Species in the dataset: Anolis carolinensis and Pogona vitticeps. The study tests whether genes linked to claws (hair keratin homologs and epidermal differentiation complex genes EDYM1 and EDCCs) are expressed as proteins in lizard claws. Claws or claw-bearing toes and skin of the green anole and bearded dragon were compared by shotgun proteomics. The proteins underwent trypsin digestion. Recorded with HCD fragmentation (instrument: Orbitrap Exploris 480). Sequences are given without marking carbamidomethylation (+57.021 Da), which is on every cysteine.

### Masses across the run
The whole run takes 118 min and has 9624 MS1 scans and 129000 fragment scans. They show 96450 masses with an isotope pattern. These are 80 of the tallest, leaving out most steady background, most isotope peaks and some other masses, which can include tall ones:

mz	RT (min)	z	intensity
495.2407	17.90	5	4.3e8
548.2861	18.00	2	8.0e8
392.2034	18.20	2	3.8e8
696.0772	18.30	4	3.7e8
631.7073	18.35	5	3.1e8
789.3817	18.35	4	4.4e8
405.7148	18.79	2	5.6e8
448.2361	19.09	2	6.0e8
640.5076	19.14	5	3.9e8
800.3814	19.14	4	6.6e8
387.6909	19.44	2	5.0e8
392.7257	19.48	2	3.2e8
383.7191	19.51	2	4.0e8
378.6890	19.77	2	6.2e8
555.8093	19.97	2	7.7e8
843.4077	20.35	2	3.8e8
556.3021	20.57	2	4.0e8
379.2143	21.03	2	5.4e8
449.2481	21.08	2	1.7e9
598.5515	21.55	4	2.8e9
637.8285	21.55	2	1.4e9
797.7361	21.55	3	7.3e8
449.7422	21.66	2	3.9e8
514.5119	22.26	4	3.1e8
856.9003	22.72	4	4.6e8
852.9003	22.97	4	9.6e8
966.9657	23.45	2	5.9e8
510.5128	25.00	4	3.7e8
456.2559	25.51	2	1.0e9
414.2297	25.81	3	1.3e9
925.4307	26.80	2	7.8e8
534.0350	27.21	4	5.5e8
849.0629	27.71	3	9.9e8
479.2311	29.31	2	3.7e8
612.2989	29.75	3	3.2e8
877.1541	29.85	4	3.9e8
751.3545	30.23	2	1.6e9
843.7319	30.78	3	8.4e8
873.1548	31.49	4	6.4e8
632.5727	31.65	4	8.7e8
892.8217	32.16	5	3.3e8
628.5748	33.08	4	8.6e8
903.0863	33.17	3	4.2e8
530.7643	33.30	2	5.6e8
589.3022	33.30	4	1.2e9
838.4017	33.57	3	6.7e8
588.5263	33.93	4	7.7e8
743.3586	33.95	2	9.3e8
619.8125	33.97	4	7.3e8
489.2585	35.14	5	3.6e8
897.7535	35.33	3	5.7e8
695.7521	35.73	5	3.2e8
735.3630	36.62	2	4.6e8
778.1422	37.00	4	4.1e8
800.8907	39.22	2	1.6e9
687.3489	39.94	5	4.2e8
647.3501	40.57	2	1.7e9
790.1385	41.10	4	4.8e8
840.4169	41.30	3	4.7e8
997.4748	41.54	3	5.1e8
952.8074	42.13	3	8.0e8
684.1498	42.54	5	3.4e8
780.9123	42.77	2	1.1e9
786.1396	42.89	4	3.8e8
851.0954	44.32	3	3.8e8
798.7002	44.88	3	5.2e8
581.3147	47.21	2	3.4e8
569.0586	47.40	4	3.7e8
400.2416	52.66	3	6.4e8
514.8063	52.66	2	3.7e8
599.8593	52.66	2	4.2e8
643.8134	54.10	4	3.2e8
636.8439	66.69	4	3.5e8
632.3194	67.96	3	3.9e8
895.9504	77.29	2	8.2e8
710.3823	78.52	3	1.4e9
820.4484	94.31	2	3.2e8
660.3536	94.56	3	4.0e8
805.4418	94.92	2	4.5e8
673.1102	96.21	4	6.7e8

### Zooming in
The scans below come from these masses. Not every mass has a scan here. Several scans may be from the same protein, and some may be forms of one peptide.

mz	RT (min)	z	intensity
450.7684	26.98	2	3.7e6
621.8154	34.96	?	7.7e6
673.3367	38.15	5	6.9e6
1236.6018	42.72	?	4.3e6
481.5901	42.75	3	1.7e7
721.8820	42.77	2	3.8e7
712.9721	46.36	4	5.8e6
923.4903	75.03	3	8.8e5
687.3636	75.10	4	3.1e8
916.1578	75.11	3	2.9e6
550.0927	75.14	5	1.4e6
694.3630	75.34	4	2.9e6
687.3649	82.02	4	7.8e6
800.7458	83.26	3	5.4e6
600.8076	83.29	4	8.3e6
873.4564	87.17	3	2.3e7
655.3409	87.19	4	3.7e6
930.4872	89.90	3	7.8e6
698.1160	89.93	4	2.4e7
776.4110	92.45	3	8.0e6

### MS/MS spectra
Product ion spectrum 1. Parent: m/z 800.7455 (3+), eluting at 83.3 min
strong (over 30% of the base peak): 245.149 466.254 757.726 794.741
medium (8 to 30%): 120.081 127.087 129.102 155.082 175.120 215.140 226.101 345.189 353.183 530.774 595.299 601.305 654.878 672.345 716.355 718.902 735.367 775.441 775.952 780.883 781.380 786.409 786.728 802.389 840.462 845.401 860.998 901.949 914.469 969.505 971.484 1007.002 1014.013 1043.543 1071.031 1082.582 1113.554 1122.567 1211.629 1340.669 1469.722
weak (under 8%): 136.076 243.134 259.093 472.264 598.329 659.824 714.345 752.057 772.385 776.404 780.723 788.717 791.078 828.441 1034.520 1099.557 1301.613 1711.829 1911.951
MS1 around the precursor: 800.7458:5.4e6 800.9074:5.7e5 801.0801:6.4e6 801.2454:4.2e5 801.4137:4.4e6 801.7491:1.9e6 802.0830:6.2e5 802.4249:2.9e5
Labelled peaks: y1 +R (175.120) | y4^2 +RAS (245.149) | y6^2 +AE (345.189) | y8^2 +IE (466.254) | y9^2 +E (530.774) | y10^2 +E (595.299) | y11^2 +E (659.824) | y12^2 +L (716.355) | y13^2 +E (780.883) | y14^2 +E (845.401) | y15^2 +I (901.949) | y19^3 (757.726) | b2 +EL (243.134) | b5 +QAR (598.329) | b7 +IE (840.462) | b8 +E (969.505) | b9 +L (1082.582) | b10 +E (1211.629) | b11 +E (1340.669) | b12 +E (1469.722) | b12^2 (735.367) | b14 +IE (1711.829) | b16 +AE (1911.951) | b17^2 +R (1034.520) | b19^2 +AS (1113.554) | y4-NH3 (472.264) | y5-NH3 (601.305) | y6-NH3 (672.345) | y8-NH3 (914.469) | y11-NH3 (1301.613) | y16-NH3^2 (971.484) | y17-NH3^2 (1007.002) | y18-NH3^2 (1071.031) | b3-H2O (353.183) | a2 (215.140) | precursor-H2O^3 (794.741) | int EE (259.093) | y13^2 M+1 (781.380)
Possible sequences:
- ELQARIEELEEEIEAERASR (confident, 99%)
From: Myosin-4-like (LOC110075058, A0ABM5FMB9)

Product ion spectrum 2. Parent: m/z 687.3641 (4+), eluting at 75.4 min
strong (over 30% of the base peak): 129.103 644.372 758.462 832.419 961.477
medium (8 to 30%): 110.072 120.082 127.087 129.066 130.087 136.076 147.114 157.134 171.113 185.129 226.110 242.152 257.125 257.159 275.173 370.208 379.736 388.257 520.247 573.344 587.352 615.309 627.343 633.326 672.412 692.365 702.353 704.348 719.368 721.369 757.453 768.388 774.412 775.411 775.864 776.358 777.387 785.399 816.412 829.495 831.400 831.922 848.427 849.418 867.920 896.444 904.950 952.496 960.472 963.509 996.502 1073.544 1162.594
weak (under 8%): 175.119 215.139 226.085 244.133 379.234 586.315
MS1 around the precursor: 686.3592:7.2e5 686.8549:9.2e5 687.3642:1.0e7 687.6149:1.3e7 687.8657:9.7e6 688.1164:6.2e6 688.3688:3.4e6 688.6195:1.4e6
Labelled peaks: y1 +K (147.114) | y2 +Q (275.173) | y3 +L (388.257) | y5 +AQ (587.352) | y6 +G (644.372) | y7 +L (757.453) | y7^2 (379.234) | b2 +KD (244.133) | b4 +FE (520.247) | b5 +I (633.326) | b7 +SQ (848.427) | y1-H2O (129.103) | y1-NH3 (130.087) | y6-NH3 (627.343) | b5-H2O (615.309) | b6-H2O (702.353) | b7-NH3 (831.400) | int ALG (242.152) | int GAQ (257.125) | int QLQ (370.208) | imm. F (120.082)
Possible sequences:
- KDFEISQLQSKIEDEQALGAQLQK (probable, 90%)
From: Myosin-4-like (LOC110075058, A0ABM5FMB9)

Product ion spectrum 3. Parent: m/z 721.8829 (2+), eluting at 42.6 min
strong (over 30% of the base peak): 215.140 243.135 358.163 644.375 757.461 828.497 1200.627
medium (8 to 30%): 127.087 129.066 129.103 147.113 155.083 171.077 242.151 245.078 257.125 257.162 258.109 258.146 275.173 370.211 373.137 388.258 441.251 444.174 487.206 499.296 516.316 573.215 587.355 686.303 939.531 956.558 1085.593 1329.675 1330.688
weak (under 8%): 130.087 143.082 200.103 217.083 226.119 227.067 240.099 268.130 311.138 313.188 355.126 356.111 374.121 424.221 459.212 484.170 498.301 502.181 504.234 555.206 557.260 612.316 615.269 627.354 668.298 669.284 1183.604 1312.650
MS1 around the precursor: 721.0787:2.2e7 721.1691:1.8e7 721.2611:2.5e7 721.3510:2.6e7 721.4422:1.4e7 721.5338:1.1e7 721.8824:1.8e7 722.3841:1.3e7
Against scan 2, the neutral mass is about 1303.68 Da lighter. The peaks in common include that scan's y1, y2, y3, y5, y6 and y7.
Labelled peaks: y1 +K (147.113) | y2 +Q (275.173) | y3 +L (388.258) | y4 +Q (516.316) | y5 +A (587.355) | y6 +G (644.375) | y7 +L (757.461) | y8 +A (828.497) | y9 +Q (956.558) | y10 +E (1085.593) | y11 +D (1200.627) | y12 +E (1329.675) | b2 +IE (243.135) | b3 +D (358.163) | b4 +E (487.206) | b5 +Q (615.269) | b6 +A (686.303) | y1-H2O (129.103) | y1-NH3 (130.087) | y2-H2O (257.162) | y2-NH3 (258.146) | y6-NH3 (627.354) | y9-NH3 (939.531) | y11-NH3 (1183.604) | y12-NH3 (1312.650) | b6-H2O (668.298) | a2 (215.140) | a4 (459.212) | int GA (129.066) | int QA (200.103) | int ED-CO (217.083) | int ED-H2O (227.067) | int EQ-H2O (240.099) | int QL (242.151) | int ED (245.078) | int GAQ (257.125) | int EQ (258.109) | int QAL (313.188) | int DEQ-H2O (355.126) | int EDE-H2O (356.111) | int QLQ (370.211) | int DEQ (373.137) | int EDE (374.121) | int AQLQ (441.251) | int DEQA (444.174) | int EDEQ (502.181) | y12 M+1 (1330.688)
Possible sequences:
- IEDEQALGAQLQK (confident, 99%)
From: Myosin-4-like (LOC110075058, A0ABM5FMB9)

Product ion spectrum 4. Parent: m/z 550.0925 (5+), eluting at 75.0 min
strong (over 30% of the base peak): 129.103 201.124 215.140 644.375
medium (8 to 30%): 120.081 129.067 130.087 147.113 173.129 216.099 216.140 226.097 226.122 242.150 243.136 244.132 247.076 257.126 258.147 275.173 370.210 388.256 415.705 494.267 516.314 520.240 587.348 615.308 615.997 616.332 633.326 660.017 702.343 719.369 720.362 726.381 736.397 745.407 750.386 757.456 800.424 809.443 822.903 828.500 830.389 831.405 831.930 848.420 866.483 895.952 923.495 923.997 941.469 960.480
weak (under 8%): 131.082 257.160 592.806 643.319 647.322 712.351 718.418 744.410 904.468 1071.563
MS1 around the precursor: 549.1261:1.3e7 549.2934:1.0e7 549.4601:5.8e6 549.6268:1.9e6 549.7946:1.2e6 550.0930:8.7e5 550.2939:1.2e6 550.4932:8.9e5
The same neutral mass as scan 2, in a different charge state and at about the same time. The peaks in common include scan 2's b5, b7, y1, y2, y3, y5, y6 and y7.
Labelled peaks: y1 +K (147.113) | y2 +Q (275.173) | y3 +L (388.256) | y4 +Q (516.314) | y5 +A (587.348) | y6 +G (644.375) | y7 +L (757.456) | y8 +A (828.500) | b2 +KD (244.132) | b4 +FE (520.240) | b5 +I (633.326) | b6 +S (720.362) | b7 +Q (848.420) | b15^2 (895.952) | y1-H2O (129.103) | y1-NH3 (130.087) | y2-H2O (257.160) | y2-NH3 (258.147) | b2-H2O (226.122) | b5-H2O (615.308) | b6-H2O (702.343) | b7-H2O (830.389) | b7-H2O^2 (415.705) | b9-H2O (1071.563) | b14-NH3^2 (822.903) | int GA (129.067) | int IS-CO (173.129) | int IS (201.124) | int EI-CO (215.140) | int SQ (216.099) | int QL (242.150) | int EI (243.136) | int GAQ (257.126) | int QLQ (370.210) | imm. F (120.081)
Possible sequences:
- KDFEISQLQSKIEDEQALGAQLQK (confident, 99%)
From: Myosin-4-like (LOC110075058, A0ABM5FMB9)

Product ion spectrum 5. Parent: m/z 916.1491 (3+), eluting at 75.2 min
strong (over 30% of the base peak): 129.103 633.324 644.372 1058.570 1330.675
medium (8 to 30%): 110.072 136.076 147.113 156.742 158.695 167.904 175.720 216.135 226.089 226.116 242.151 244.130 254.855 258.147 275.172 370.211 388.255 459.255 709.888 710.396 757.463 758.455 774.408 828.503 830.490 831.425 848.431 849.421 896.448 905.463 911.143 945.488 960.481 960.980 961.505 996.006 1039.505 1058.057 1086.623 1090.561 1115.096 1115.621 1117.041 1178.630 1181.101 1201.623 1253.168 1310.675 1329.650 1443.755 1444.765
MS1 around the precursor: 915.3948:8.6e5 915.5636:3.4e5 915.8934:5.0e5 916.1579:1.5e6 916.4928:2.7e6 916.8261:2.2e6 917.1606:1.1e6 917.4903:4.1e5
The same neutral mass as scan 4, at another charge and at about the same time. Recurring here: that scan's b5, b7, y1, y2, y3, y6, y7 and y8.
Labelled peaks: y1 +K (147.113) | y2 +Q (275.172) | y3 +L (388.255) | y6 +GAQ (644.372) | y7 +L (757.463) | y8 +A (828.503) | y12 (1329.650) | y21^2 (1178.630) | b2 +KD (244.130) | b5 +FEI (633.324) | b7 +SQ (848.431) | b8 +L (961.505) | b14^2 (831.425) | y1-H2O (129.103) | y2-NH3 (258.147) | b2-H2O (226.116) | a2 (216.135) | int ALG (242.151) | int QLQ (370.211)
Possible sequences:
- KDFEISQLQSKIEDEQALGAQLQK (confident, 99%)
From: Myosin-4-like (LOC110075058, A0ABM5FMB9)

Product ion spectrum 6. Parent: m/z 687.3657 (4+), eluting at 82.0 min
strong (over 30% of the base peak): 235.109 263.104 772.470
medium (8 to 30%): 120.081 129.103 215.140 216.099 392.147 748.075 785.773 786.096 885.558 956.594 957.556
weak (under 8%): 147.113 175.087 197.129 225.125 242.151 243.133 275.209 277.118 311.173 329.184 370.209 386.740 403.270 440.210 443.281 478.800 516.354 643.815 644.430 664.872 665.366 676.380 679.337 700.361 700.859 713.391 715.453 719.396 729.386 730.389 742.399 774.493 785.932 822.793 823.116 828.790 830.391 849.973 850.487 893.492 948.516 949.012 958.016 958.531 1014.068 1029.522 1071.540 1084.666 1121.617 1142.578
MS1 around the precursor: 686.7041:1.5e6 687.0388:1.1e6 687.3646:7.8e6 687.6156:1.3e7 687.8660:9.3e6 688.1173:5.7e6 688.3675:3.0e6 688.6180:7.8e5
Labelled peaks: y1 +K (147.113) | y2 +K (275.209) | y3 +Q (403.270) | y4 +L (516.354) | y6 +AQ (715.453) | y7 +G (772.470) | y7^2 (386.740) | y8 +L (885.558) | y8^2 (443.281) | y9 +A (956.594) | y9^2 (478.800) | y10 +Q (1084.666) | y12^2 +DE (664.872) | y13^2 +E (729.386) | y14^2 +I (785.932) | y15^2 +K (849.973) | y16^2 +S (893.492) | y18^2 +LQ (1014.068) | y18^3 (676.380) | y20^2 +SQ (1121.617) | y20^3 (748.075) | y21^3 +I (785.773) | y22^3 +E (828.790) | b2 +DF (263.104) | b3 +E (392.147) | y1-H2O (129.103) | y17-H2O^2 (948.516) | y17-NH3^2 (949.012) | b12-H2O^2 (700.859) | a2 (235.109) | int EI-CO (215.140) | int SQ (216.099) | int EI-H2O (225.125) | int QL (242.151) | int EI (243.133) | int FE (277.118) | int ISQ-H2O (311.173) | int ISQ (329.184) | int QLQ (370.209) | imm. F (120.081)
Possible sequences:
- DFEISQLQSKIEDEQALGAQLQKK (confident, 99%)
From: Myosin-4-like (LOC110075058, A0ABM5FMB9)

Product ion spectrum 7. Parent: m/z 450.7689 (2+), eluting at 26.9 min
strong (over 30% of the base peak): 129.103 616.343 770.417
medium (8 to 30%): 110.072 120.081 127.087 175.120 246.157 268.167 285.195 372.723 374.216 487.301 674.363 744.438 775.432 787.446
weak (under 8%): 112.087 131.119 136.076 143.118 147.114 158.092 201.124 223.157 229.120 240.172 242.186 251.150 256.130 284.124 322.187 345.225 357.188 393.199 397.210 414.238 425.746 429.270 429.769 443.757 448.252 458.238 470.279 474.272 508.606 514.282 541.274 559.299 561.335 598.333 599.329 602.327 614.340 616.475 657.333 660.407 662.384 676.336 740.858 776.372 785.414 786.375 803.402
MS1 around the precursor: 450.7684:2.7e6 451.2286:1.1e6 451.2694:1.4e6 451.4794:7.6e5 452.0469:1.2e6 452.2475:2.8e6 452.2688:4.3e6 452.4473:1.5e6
Labelled peaks: y1 +R (175.120) | y2 +A (246.157) | y3 +Q (374.216) | y4 +L (487.301) | y5 +E (616.343) | y6 +K[Carbamyl] (787.446) | b2 +IK[Carbamyl] (285.195) | b3 +E (414.238) | y1-NH3 (158.092) | y3-NH3 (357.188) | y4-NH3 (470.279) | y5-H2O (598.333) | y6-NH3 (770.417) | b2-NH3 (268.167) | b3-NH3 (397.210) | imm. R-NH3 (112.087)
Possible sequences:
- IK[Carbamyl]ELQAR (unlikely, 35%)
- LK[Carbamyl]ELQAR (unlikely, 35%)
- [Carbamyl]-IKELQAR (unlikely, 20%)
From: Myosin-4-like (LOC110075058, A0ABM5FMB9)

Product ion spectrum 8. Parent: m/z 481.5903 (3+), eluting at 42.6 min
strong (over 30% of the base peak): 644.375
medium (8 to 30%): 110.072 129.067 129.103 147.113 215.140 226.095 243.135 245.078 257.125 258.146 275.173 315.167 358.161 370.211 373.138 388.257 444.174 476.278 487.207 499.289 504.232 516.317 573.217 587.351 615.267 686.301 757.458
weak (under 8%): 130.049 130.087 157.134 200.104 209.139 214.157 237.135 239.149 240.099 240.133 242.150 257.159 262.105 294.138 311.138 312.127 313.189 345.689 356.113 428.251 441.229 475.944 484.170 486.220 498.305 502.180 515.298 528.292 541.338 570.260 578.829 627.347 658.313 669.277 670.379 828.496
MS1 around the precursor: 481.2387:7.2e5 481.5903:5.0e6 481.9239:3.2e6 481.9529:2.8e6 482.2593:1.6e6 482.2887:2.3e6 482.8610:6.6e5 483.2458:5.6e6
Same neutral mass as scan 3, at another charge and at about the same time. The peaks in common include scan 3's y1, y2, y3, y4, y5, y6, y7 and y8.
Labelled peaks: y1 +K (147.113) | y2 +Q (275.173) | y3 +L (388.257) | y4 +Q (516.317) | y5 +A (587.351) | y6 +G (644.375) | y7 +L (757.458) | y8 +A (828.496) | b2 +IE (243.135) | b3 +D (358.161) | b4 +E (487.207) | b5 +Q (615.267) | b6 +A (686.301) | y1-H2O (129.103) | y1-NH3 (130.087) | y2-NH3 (258.146) | y4-H2O (498.305) | y4-NH3 (499.289) | y6-NH3 (627.347) | b6-NH3 (669.277) | a2 (215.140) | int GA (129.067) | int QA (200.104) | int QL-CO (214.157) | int QL (242.150) | int ED (245.078) | int GAQ (257.125) | int QAL (313.189) | int QLQ (370.211) | int DEQ (373.138) | int DEQA (444.174) | int EDEQ (502.180)
Possible sequences:
- IEDEQALGAQLQK (confident, 99%)
From: Myosin-4-like (LOC110075058, A0ABM5FMB9)

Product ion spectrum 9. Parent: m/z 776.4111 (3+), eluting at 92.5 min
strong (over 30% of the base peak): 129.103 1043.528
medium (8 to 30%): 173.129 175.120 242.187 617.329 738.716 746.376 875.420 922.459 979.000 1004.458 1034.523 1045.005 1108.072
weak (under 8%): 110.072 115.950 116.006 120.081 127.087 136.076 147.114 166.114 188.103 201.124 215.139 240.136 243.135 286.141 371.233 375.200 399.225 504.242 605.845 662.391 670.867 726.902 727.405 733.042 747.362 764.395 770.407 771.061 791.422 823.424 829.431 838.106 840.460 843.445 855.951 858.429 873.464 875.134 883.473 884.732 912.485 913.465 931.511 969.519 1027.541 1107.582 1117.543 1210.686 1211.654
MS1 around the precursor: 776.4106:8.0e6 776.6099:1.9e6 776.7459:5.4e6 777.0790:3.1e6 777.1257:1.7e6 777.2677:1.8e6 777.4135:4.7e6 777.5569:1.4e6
Labelled peaks: y1 +R (175.120) | y3 +AE (375.200) | y3^2 (188.103) | y4 +E (504.242) | y5 +L (617.329) | y6 +E (746.376) | y7 +E (875.420) | y8 +E (1004.458) | y9 +L (1117.543) | y14^2 (858.429) | y15^2 +Q (922.459) | y16^2 +L (979.000) | y17^2 +E (1043.528) | y18^2 +K (1107.582) | y18^3 (738.716) | b2 +IK (242.187) | b3 +E (371.233) | b10 (1210.686) | b10^2 (605.845) | b11^2 +L (662.391) | b12^2 +E (726.902) | b13^2 +E (791.422) | b14^2 +E (855.951) | b15^2 +L (912.485) | y15-H2O^2 (913.465) | y17-H2O^2 (1034.523) | precursor-H2O^3 (770.407) | int EL-CO (215.139) | int EL (243.135) | b12^2 M+1 (727.405)
Possible sequences:
- IKELQARIEELEEELEAER (unlikely, 35%)
- LKELQARIEELEEELEAER (unlikely, 30%)
- IKELQARIEELEEEIEAER (unlikely, 30%)
From: Myosin-4-like (LOC110075058, A0ABM5FMB9)

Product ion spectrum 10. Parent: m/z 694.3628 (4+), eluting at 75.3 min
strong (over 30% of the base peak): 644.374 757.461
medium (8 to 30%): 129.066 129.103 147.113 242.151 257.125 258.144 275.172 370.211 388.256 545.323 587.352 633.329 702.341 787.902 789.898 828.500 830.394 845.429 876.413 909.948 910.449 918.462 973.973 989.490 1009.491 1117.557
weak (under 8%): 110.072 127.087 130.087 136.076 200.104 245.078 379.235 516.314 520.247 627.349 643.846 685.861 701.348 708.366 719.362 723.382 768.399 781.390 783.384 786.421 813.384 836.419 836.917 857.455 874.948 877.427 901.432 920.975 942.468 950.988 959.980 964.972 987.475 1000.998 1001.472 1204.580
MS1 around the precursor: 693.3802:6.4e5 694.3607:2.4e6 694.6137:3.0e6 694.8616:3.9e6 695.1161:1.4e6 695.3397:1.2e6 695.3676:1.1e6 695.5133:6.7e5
Against scan 2, this peptide measures about 27.99 Da heavier. The peaks in common include that scan's b5, y1, y2, y3, y5, y6, y7 and y7^2. Moved by the same mass: that scan's b7 to 876.413.
Labelled peaks: y1 +K (147.113) | y2 +Q (275.172) | y3 +L (388.256) | y4 +Q (516.314) | y5 +A (587.352) | y6 +G (644.374) | y7 +L (757.461) | y7^2 (379.235) | y8 +A (828.500) | b4 (520.247) | b5 +I (633.329) | b7 +S[Formyl]Q (876.413) | b8 +L (989.490) | b9 +Q (1117.557) | b10 +S (1204.580) | b12^2 +KI (723.382) | b13^2 +E (787.902) | b14^2 +D (845.429) | b15^2 +E (909.948) | b16^2 +Q (973.973) | b17^2 +A (1009.491) | y1-H2O (129.103) | y1-NH3 (130.087) | y2-NH3 (258.144) | y6-NH3 (627.349) | b14-H2O^2 (836.419) | b14-NH3^2 (836.917) | b15-NH3^2 (901.432) | b16-H2O^2 (964.972) | int GA (129.066) | int QA (200.104) | int QL (242.151) | int ED (245.078) | int GAQ (257.125) | int QLQ (370.211) | b15^2 M+1 (910.449)
Possible sequences:
- KDFEIS[Formyl]QLQSKIEDEQALGAQLQK (probable, 85%)
From: Myosin-4-like (LOC110075058, A0ABM5FMB9)

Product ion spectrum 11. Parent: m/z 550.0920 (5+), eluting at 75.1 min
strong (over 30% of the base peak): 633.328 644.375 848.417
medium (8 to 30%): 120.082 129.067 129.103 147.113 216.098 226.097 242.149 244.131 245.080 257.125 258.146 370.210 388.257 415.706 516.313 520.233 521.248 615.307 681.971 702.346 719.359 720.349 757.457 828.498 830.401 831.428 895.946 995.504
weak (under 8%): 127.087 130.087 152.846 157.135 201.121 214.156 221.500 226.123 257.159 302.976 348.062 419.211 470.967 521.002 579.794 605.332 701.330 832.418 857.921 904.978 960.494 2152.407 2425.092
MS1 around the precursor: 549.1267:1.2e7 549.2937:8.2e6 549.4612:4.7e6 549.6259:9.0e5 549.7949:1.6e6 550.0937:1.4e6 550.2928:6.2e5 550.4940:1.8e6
Same neutral mass as scan 5, in a different charge state and at about the same time. Recurring here: that scan's b5, b7, b14^2, y1, y3, y6, y7 and y8.
Labelled peaks: y1 +K (147.113) | y3 +LQ (388.257) | y4 +Q (516.313) | y6 +GA (644.375) | y7 +L (757.457) | y8 +A (828.498) | b2 +KD (244.131) | b4 +FE (520.233) | b5 +I (633.328) | b6 +S (720.349) | b7 +Q (848.417) | b14^2 (831.428) | b15^2 +E (895.946) | b17^2 +QA (995.504) | y1-H2O (129.103) | y1-NH3 (130.087) | y2-NH3 (258.146) | b5-H2O (615.307) | b6-H2O (702.346) | b7-H2O (830.401) | b7-H2O^2 (415.706) | b10-H2O^2 (579.794) | a5 (605.332) | int GA (129.067) | int QL-CO (214.156) | int SQ (216.098) | int QL (242.149) | int ED (245.080) | int GAQ (257.125) | int QLQ (370.210) | imm. F (120.082)
Possible sequences:
- KDFEISQLQSKIEDEQALGAQLQK (confident, 99%)
From: Myosin-4-like (LOC110075058, A0ABM5FMB9)

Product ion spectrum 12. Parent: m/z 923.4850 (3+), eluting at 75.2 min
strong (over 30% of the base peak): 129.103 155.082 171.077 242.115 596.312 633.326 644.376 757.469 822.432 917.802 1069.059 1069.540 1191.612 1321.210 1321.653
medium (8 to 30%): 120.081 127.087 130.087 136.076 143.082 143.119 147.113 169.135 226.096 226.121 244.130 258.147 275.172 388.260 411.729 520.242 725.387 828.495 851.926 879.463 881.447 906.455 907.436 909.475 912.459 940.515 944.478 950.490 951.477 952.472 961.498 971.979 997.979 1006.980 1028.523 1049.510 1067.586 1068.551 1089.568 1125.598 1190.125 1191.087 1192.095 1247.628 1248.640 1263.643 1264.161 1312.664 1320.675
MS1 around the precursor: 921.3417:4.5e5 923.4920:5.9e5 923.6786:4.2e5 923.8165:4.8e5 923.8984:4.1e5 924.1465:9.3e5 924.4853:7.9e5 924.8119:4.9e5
Against scan 2, the neutral mass is about 22.01 Da heavier. The peaks in common include that scan's b2, b4, b5, y1, y2, y3, y6 and y7.
Labelled peaks: y1 +K (147.113) | y2 +Q (275.172) | y3 +L (388.260) | y6 +GAQ (644.376) | y7 +L (757.469) | y8 +A (828.495) | y19^2 (1068.551) | y23^2 (1320.675) | b2 +KD (244.130) | b4 +FE (520.242) | b5 +I (633.326) | b8 +SQL (961.498) | b9 +Q (1089.568) | b21^2 (1191.087) | b22^2 +L (1247.628) | y1-H2O (129.103) | y1-NH3 (130.087) | y2-NH3 (258.147) | y10-H2O (1067.586) | b2-H2O (226.121) | b8-NH3 (944.478) | b17-NH3^2 (997.979) | precursor-NH3^3 (917.802) | imm. F (120.081) | y19^2 M+1 (1069.059)
Possible sequences:
- KDFEISQLQSKIEDEQALGAQLQK plus a sodium ion in place of a proton (+21.982 Da), site not determined (probable, 90%)
From: Myosin-4-like (LOC110075058, A0ABM5FMB9)

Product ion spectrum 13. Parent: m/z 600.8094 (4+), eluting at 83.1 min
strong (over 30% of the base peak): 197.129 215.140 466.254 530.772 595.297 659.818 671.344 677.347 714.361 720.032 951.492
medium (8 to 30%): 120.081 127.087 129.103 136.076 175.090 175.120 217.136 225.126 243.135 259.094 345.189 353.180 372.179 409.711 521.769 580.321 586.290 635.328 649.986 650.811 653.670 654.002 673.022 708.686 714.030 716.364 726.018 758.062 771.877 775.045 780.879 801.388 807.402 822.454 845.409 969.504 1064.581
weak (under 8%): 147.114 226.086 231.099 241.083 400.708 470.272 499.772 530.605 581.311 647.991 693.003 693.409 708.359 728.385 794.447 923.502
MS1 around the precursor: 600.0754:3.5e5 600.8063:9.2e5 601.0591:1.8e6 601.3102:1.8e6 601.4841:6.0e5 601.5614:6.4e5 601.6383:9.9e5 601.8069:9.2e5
Same neutral mass as scan 1, in a different charge state and at about the same time. The peaks in common include scan 1's y6^2, y8^2, y9^2, y10^2, y11^2, y12^2, y13^2 and y14^2.
Labelled peaks: y1 +R (175.120) | y6^2 (345.189) | y7^2 +E (409.711) | y8^2 +I (466.254) | y9^2 +E (530.772) | y10^2 +E (595.297) | y11^2 +E (659.818) | y12^2 +L (716.364) | y13^2 +E (780.879) | y14^2 +E (845.409) | y16^3 +RI (653.670) | y17^3 +A (677.347) | y18^3 +Q (720.032) | b2 +EL (243.135) | b8 (969.504) | y7-NH3 (801.388) | y7-H2O^2 (400.708) | y9-H2O^2 (521.769) | y10-H2O^2 (586.290) | y11-H2O^2 (650.811) | y13-H2O^2 (771.877) | b2-H2O (225.126) | b3-H2O (353.180) | b5-H2O (580.321) | b5-NH3 (581.311) | b6-H2O (693.409) | b7-H2O (822.454) | b8-H2O (951.492) | b9-H2O (1064.581) | a2 (215.140) | int EE-CO (231.099) | int EE-H2O (241.083) | int EE (259.094) | int IEE (372.179) | int ARIE (470.272) | y16^3 M+1 (654.002)
Possible sequences:
- ELQARIEELEEEIEAERASR (confident, 99%)
From: Myosin-4-like (LOC110075058, A0ABM5FMB9)

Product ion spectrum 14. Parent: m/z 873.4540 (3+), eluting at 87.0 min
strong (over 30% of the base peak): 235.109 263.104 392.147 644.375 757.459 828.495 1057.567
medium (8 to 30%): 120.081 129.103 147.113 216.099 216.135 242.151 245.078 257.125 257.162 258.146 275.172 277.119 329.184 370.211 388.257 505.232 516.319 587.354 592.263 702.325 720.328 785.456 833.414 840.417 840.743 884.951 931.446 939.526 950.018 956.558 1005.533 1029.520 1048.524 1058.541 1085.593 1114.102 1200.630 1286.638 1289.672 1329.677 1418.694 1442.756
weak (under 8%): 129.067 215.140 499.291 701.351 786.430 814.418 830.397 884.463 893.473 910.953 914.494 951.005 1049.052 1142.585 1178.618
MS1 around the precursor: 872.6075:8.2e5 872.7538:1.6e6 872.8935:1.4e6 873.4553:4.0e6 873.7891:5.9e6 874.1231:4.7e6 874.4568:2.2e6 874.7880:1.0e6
Compared with scan 11, this peptide measures about 128.08 Da lighter. Recurring here: scan 11's y1, y3, y4, y6, y7 and y8. Shifted by that mass, divided by the ion's charge: that scan's b4 to 392.147 (b3 here), b5 to 505.232 (b4 here), b6 to 592.263 (b5 here), b7 to 720.328 (b6 here), b17^2 to 931.446 (b16^2 here).
Labelled peaks: y1 +K (147.113) | y2 +Q (275.172) | y3 +L (388.257) | y4 +Q (516.319) | y5 +A (587.354) | y6 +G (644.375) | y7 +L (757.459) | y8 +A (828.495) | y9 +Q (956.558) | y10 +E (1085.593) | y11 +D (1200.630) | y12 +E (1329.677) | y13 +I (1442.756) | y16^2 +QSK (893.473) | y17^2 +L (950.018) | y19^2 +SQ (1057.567) | y20^2 +I (1114.102) | y21^2 +E (1178.618) | b2 +DF (263.104) | b3 +E (392.147) | b4 +I (505.232) | b5 +S (592.263) | b6 +Q (720.328) | b7 +L (833.414) | b11 (1289.672) | b16^2 (931.446) | y1-H2O (129.103) | y2-H2O (257.162) | y2-NH3 (258.146) | y4-NH3 (499.291) | y9-NH3 (939.526) | y16-H2O^2 (884.463) | y16-NH3^2 (884.951) | y18-NH3^2 (1005.533) | y19-NH3^2 (1049.052) | b12-NH3^2 (701.351) | a2 (235.109) | int GA (129.067) | int SQ (216.099) | int SK (216.135) | int QL (242.151) | int ED (245.078) | int GAQ (257.125) | int FE (277.119) | int ISQ (329.184) | int QLQ (370.211) | imm. F (120.081)
Possible sequences:
- DFEISQLQSKIEDEQALGAQLQK (confident, 99%)
From: Myosin-4-like (LOC110075058, A0ABM5FMB9)

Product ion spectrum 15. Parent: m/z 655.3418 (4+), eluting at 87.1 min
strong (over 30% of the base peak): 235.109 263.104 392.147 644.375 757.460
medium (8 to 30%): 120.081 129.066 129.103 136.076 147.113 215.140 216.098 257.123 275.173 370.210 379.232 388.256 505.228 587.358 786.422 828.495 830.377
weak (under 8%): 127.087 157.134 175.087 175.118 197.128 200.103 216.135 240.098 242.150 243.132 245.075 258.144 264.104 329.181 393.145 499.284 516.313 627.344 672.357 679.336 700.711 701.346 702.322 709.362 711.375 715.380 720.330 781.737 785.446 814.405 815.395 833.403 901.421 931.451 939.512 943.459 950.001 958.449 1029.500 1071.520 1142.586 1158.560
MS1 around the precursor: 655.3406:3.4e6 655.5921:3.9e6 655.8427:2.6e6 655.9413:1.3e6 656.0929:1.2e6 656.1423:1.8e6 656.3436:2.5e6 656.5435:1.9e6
The same neutral mass as scan 14, at another charge and at about the same time. Recurring here: scan 14's y2, y3, y4, y5, y6, y7, y8 and y17^2.
Labelled peaks: y1 +K (147.113) | y2 +Q (275.173) | y3 +L (388.256) | y4 +Q (516.313) | y5 +A (587.358) | y6 +G (644.375) | y7 +L (757.460) | y7^2 (379.232) | y8 +A (828.495) | y17^2 (950.001) | b2 +DF (263.104) | b3 +E (392.147) | b4 +I (505.228) | b6 +SQ (720.330) | b7 +L (833.403) | b16^2 (931.451) | y1-H2O (129.103) | y2-NH3 (258.144) | y4-NH3 (499.284) | y6-NH3 (627.344) | y9-NH3 (939.512) | b6-H2O (702.322) | b7-H2O (815.395) | b8-H2O (943.459) | b10-H2O (1158.560) | b12-NH3^2 (701.346) | a2 (235.109) | int GA (129.066) | int QA (200.103) | int SQ (216.098) | int SK (216.135) | int QL (242.150) | int GAQ (257.123) | int ISQ (329.181) | int QLQ (370.210) | imm. F (120.081)
Possible sequences:
- DFEISQLQSKIEDEQALGAQLQK (confident, 99%)
From: Myosin-4-like (LOC110075058, A0ABM5FMB9)

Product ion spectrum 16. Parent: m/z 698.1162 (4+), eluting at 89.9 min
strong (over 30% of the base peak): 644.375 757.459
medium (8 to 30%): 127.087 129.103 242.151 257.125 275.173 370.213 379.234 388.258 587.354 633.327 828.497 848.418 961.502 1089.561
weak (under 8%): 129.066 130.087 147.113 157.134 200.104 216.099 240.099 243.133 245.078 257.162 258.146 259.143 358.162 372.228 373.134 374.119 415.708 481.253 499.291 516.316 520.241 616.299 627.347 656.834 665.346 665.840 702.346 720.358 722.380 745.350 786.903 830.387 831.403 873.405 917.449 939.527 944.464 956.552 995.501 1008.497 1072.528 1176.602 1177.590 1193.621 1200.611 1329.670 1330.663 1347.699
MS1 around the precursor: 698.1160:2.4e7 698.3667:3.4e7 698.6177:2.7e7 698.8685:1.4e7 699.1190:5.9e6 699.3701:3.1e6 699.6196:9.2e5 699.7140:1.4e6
Compared with scan 2, the neutral mass is about 43.01 Da heavier. Shared peaks include scan 2's b7, y1, y2, y3, y5, y6, y7 and y7^2.
Labelled peaks: y1 +K (147.113) | y2 +Q (275.173) | y3 +L (388.258) | y4 +Q (516.316) | y5 +A (587.354) | y6 +G (644.375) | y7 +L (757.459) | y7^2 (379.234) | y8 +A (828.497) | y9 +Q (956.552) | y12 +EDE (1329.670) | b4 (520.241) | b5 +I (633.327) | b6 +S (720.358) | b7 +Q (848.418) | b8 +L (961.502) | b8^2 (481.253) | b9 +Q (1089.561) | b10 +S (1176.602) | b11 +K[Carbamyl] (1347.699) | b15^2 (917.449) | y1-H2O (129.103) | y1-NH3 (130.087) | y2-H2O (257.162) | y2-NH3 (258.146) | y4-NH3 (499.291) | y6-NH3 (627.347) | y9-NH3 (939.527) | b5-NH3 (616.299) | b6-H2O (702.346) | b7-H2O^2 (415.708) | b9-NH3 (1072.528) | b11-NH3 (1330.663) | b11-NH3^2 (665.840) | b12-NH3^2 (722.380) | b13-NH3^2 (786.903) | int GA (129.066) | int QA (200.104) | int SQ (216.099) | int QL (242.151) | int EI (243.133) | int ED (245.078) | int GAQ (257.125) | int SK[Carbamyl] (259.143) | int IED (358.162) | int SK[Carbamyl]I (372.228) | int DEQ (373.134) | int EDE (374.119)
Possible sequences:
- KDFEISQLQSK[Carbamyl]IEDEQALGAQLQK (probable, 90%)
From: Myosin-4-like (LOC110075058, A0ABM5FMB9)

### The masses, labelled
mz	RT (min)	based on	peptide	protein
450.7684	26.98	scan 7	IK[Carbamyl]ELQAR (site uncertain)	Myosin-4-like (A0ABM5FMB9)
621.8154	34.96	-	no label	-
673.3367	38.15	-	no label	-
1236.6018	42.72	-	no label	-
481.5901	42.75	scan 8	IEDEQALGAQLQK	Myosin-4-like (A0ABM5FMB9)
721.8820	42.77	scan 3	IEDEQALGAQLQK	Myosin-4-like (A0ABM5FMB9)
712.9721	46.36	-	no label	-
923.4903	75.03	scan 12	KDFEISQLQSKIEDEQALGAQLQK + a sodium ion in place of a proton (+21.982 Da) (site open)	Myosin-4-like (A0ABM5FMB9)
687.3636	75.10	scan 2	KDFEISQLQSKIEDEQALGAQLQK	Myosin-4-like (A0ABM5FMB9)
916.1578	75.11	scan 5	KDFEISQLQSKIEDEQALGAQLQK	Myosin-4-like (A0ABM5FMB9)
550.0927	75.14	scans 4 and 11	KDFEISQLQSKIEDEQALGAQLQK	Myosin-4-like (A0ABM5FMB9)
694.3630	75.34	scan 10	KDFEIS[Formyl]QLQSKIEDEQALGAQLQK	Myosin-4-like (A0ABM5FMB9)
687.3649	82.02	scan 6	DFEISQLQSKIEDEQALGAQLQKK	Myosin-4-like (A0ABM5FMB9)
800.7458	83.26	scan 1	ELQARIEELEEEIEAERASR	Myosin-4-like (A0ABM5FMB9)
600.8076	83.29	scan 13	ELQARIEELEEEIEAERASR	Myosin-4-like (A0ABM5FMB9)
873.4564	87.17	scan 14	DFEISQLQSKIEDEQALGAQLQK	Myosin-4-like (A0ABM5FMB9)
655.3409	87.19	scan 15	DFEISQLQSKIEDEQALGAQLQK	Myosin-4-like (A0ABM5FMB9)
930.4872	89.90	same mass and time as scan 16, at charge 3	KDFEISQLQSK[Carbamyl]IEDEQALGAQLQK	Myosin-4-like (A0ABM5FMB9)
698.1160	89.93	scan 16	KDFEISQLQSK[Carbamyl]IEDEQALGAQLQK	Myosin-4-like (A0ABM5FMB9)
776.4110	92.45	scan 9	IKELQARIEELEEELEAER (I or L uncertain)	Myosin-4-like (A0ABM5FMB9)

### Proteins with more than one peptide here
- Scans 1, 2, 3, 4, 5, 6, 7, 8, 9, 10, 11, 12, 13, 14, 15 and 16: 7 peptides of Myosin-4-like (LOC110075058, A0ABM5FMB9). These scans cover residues 1084-1130 of its 1936 residues.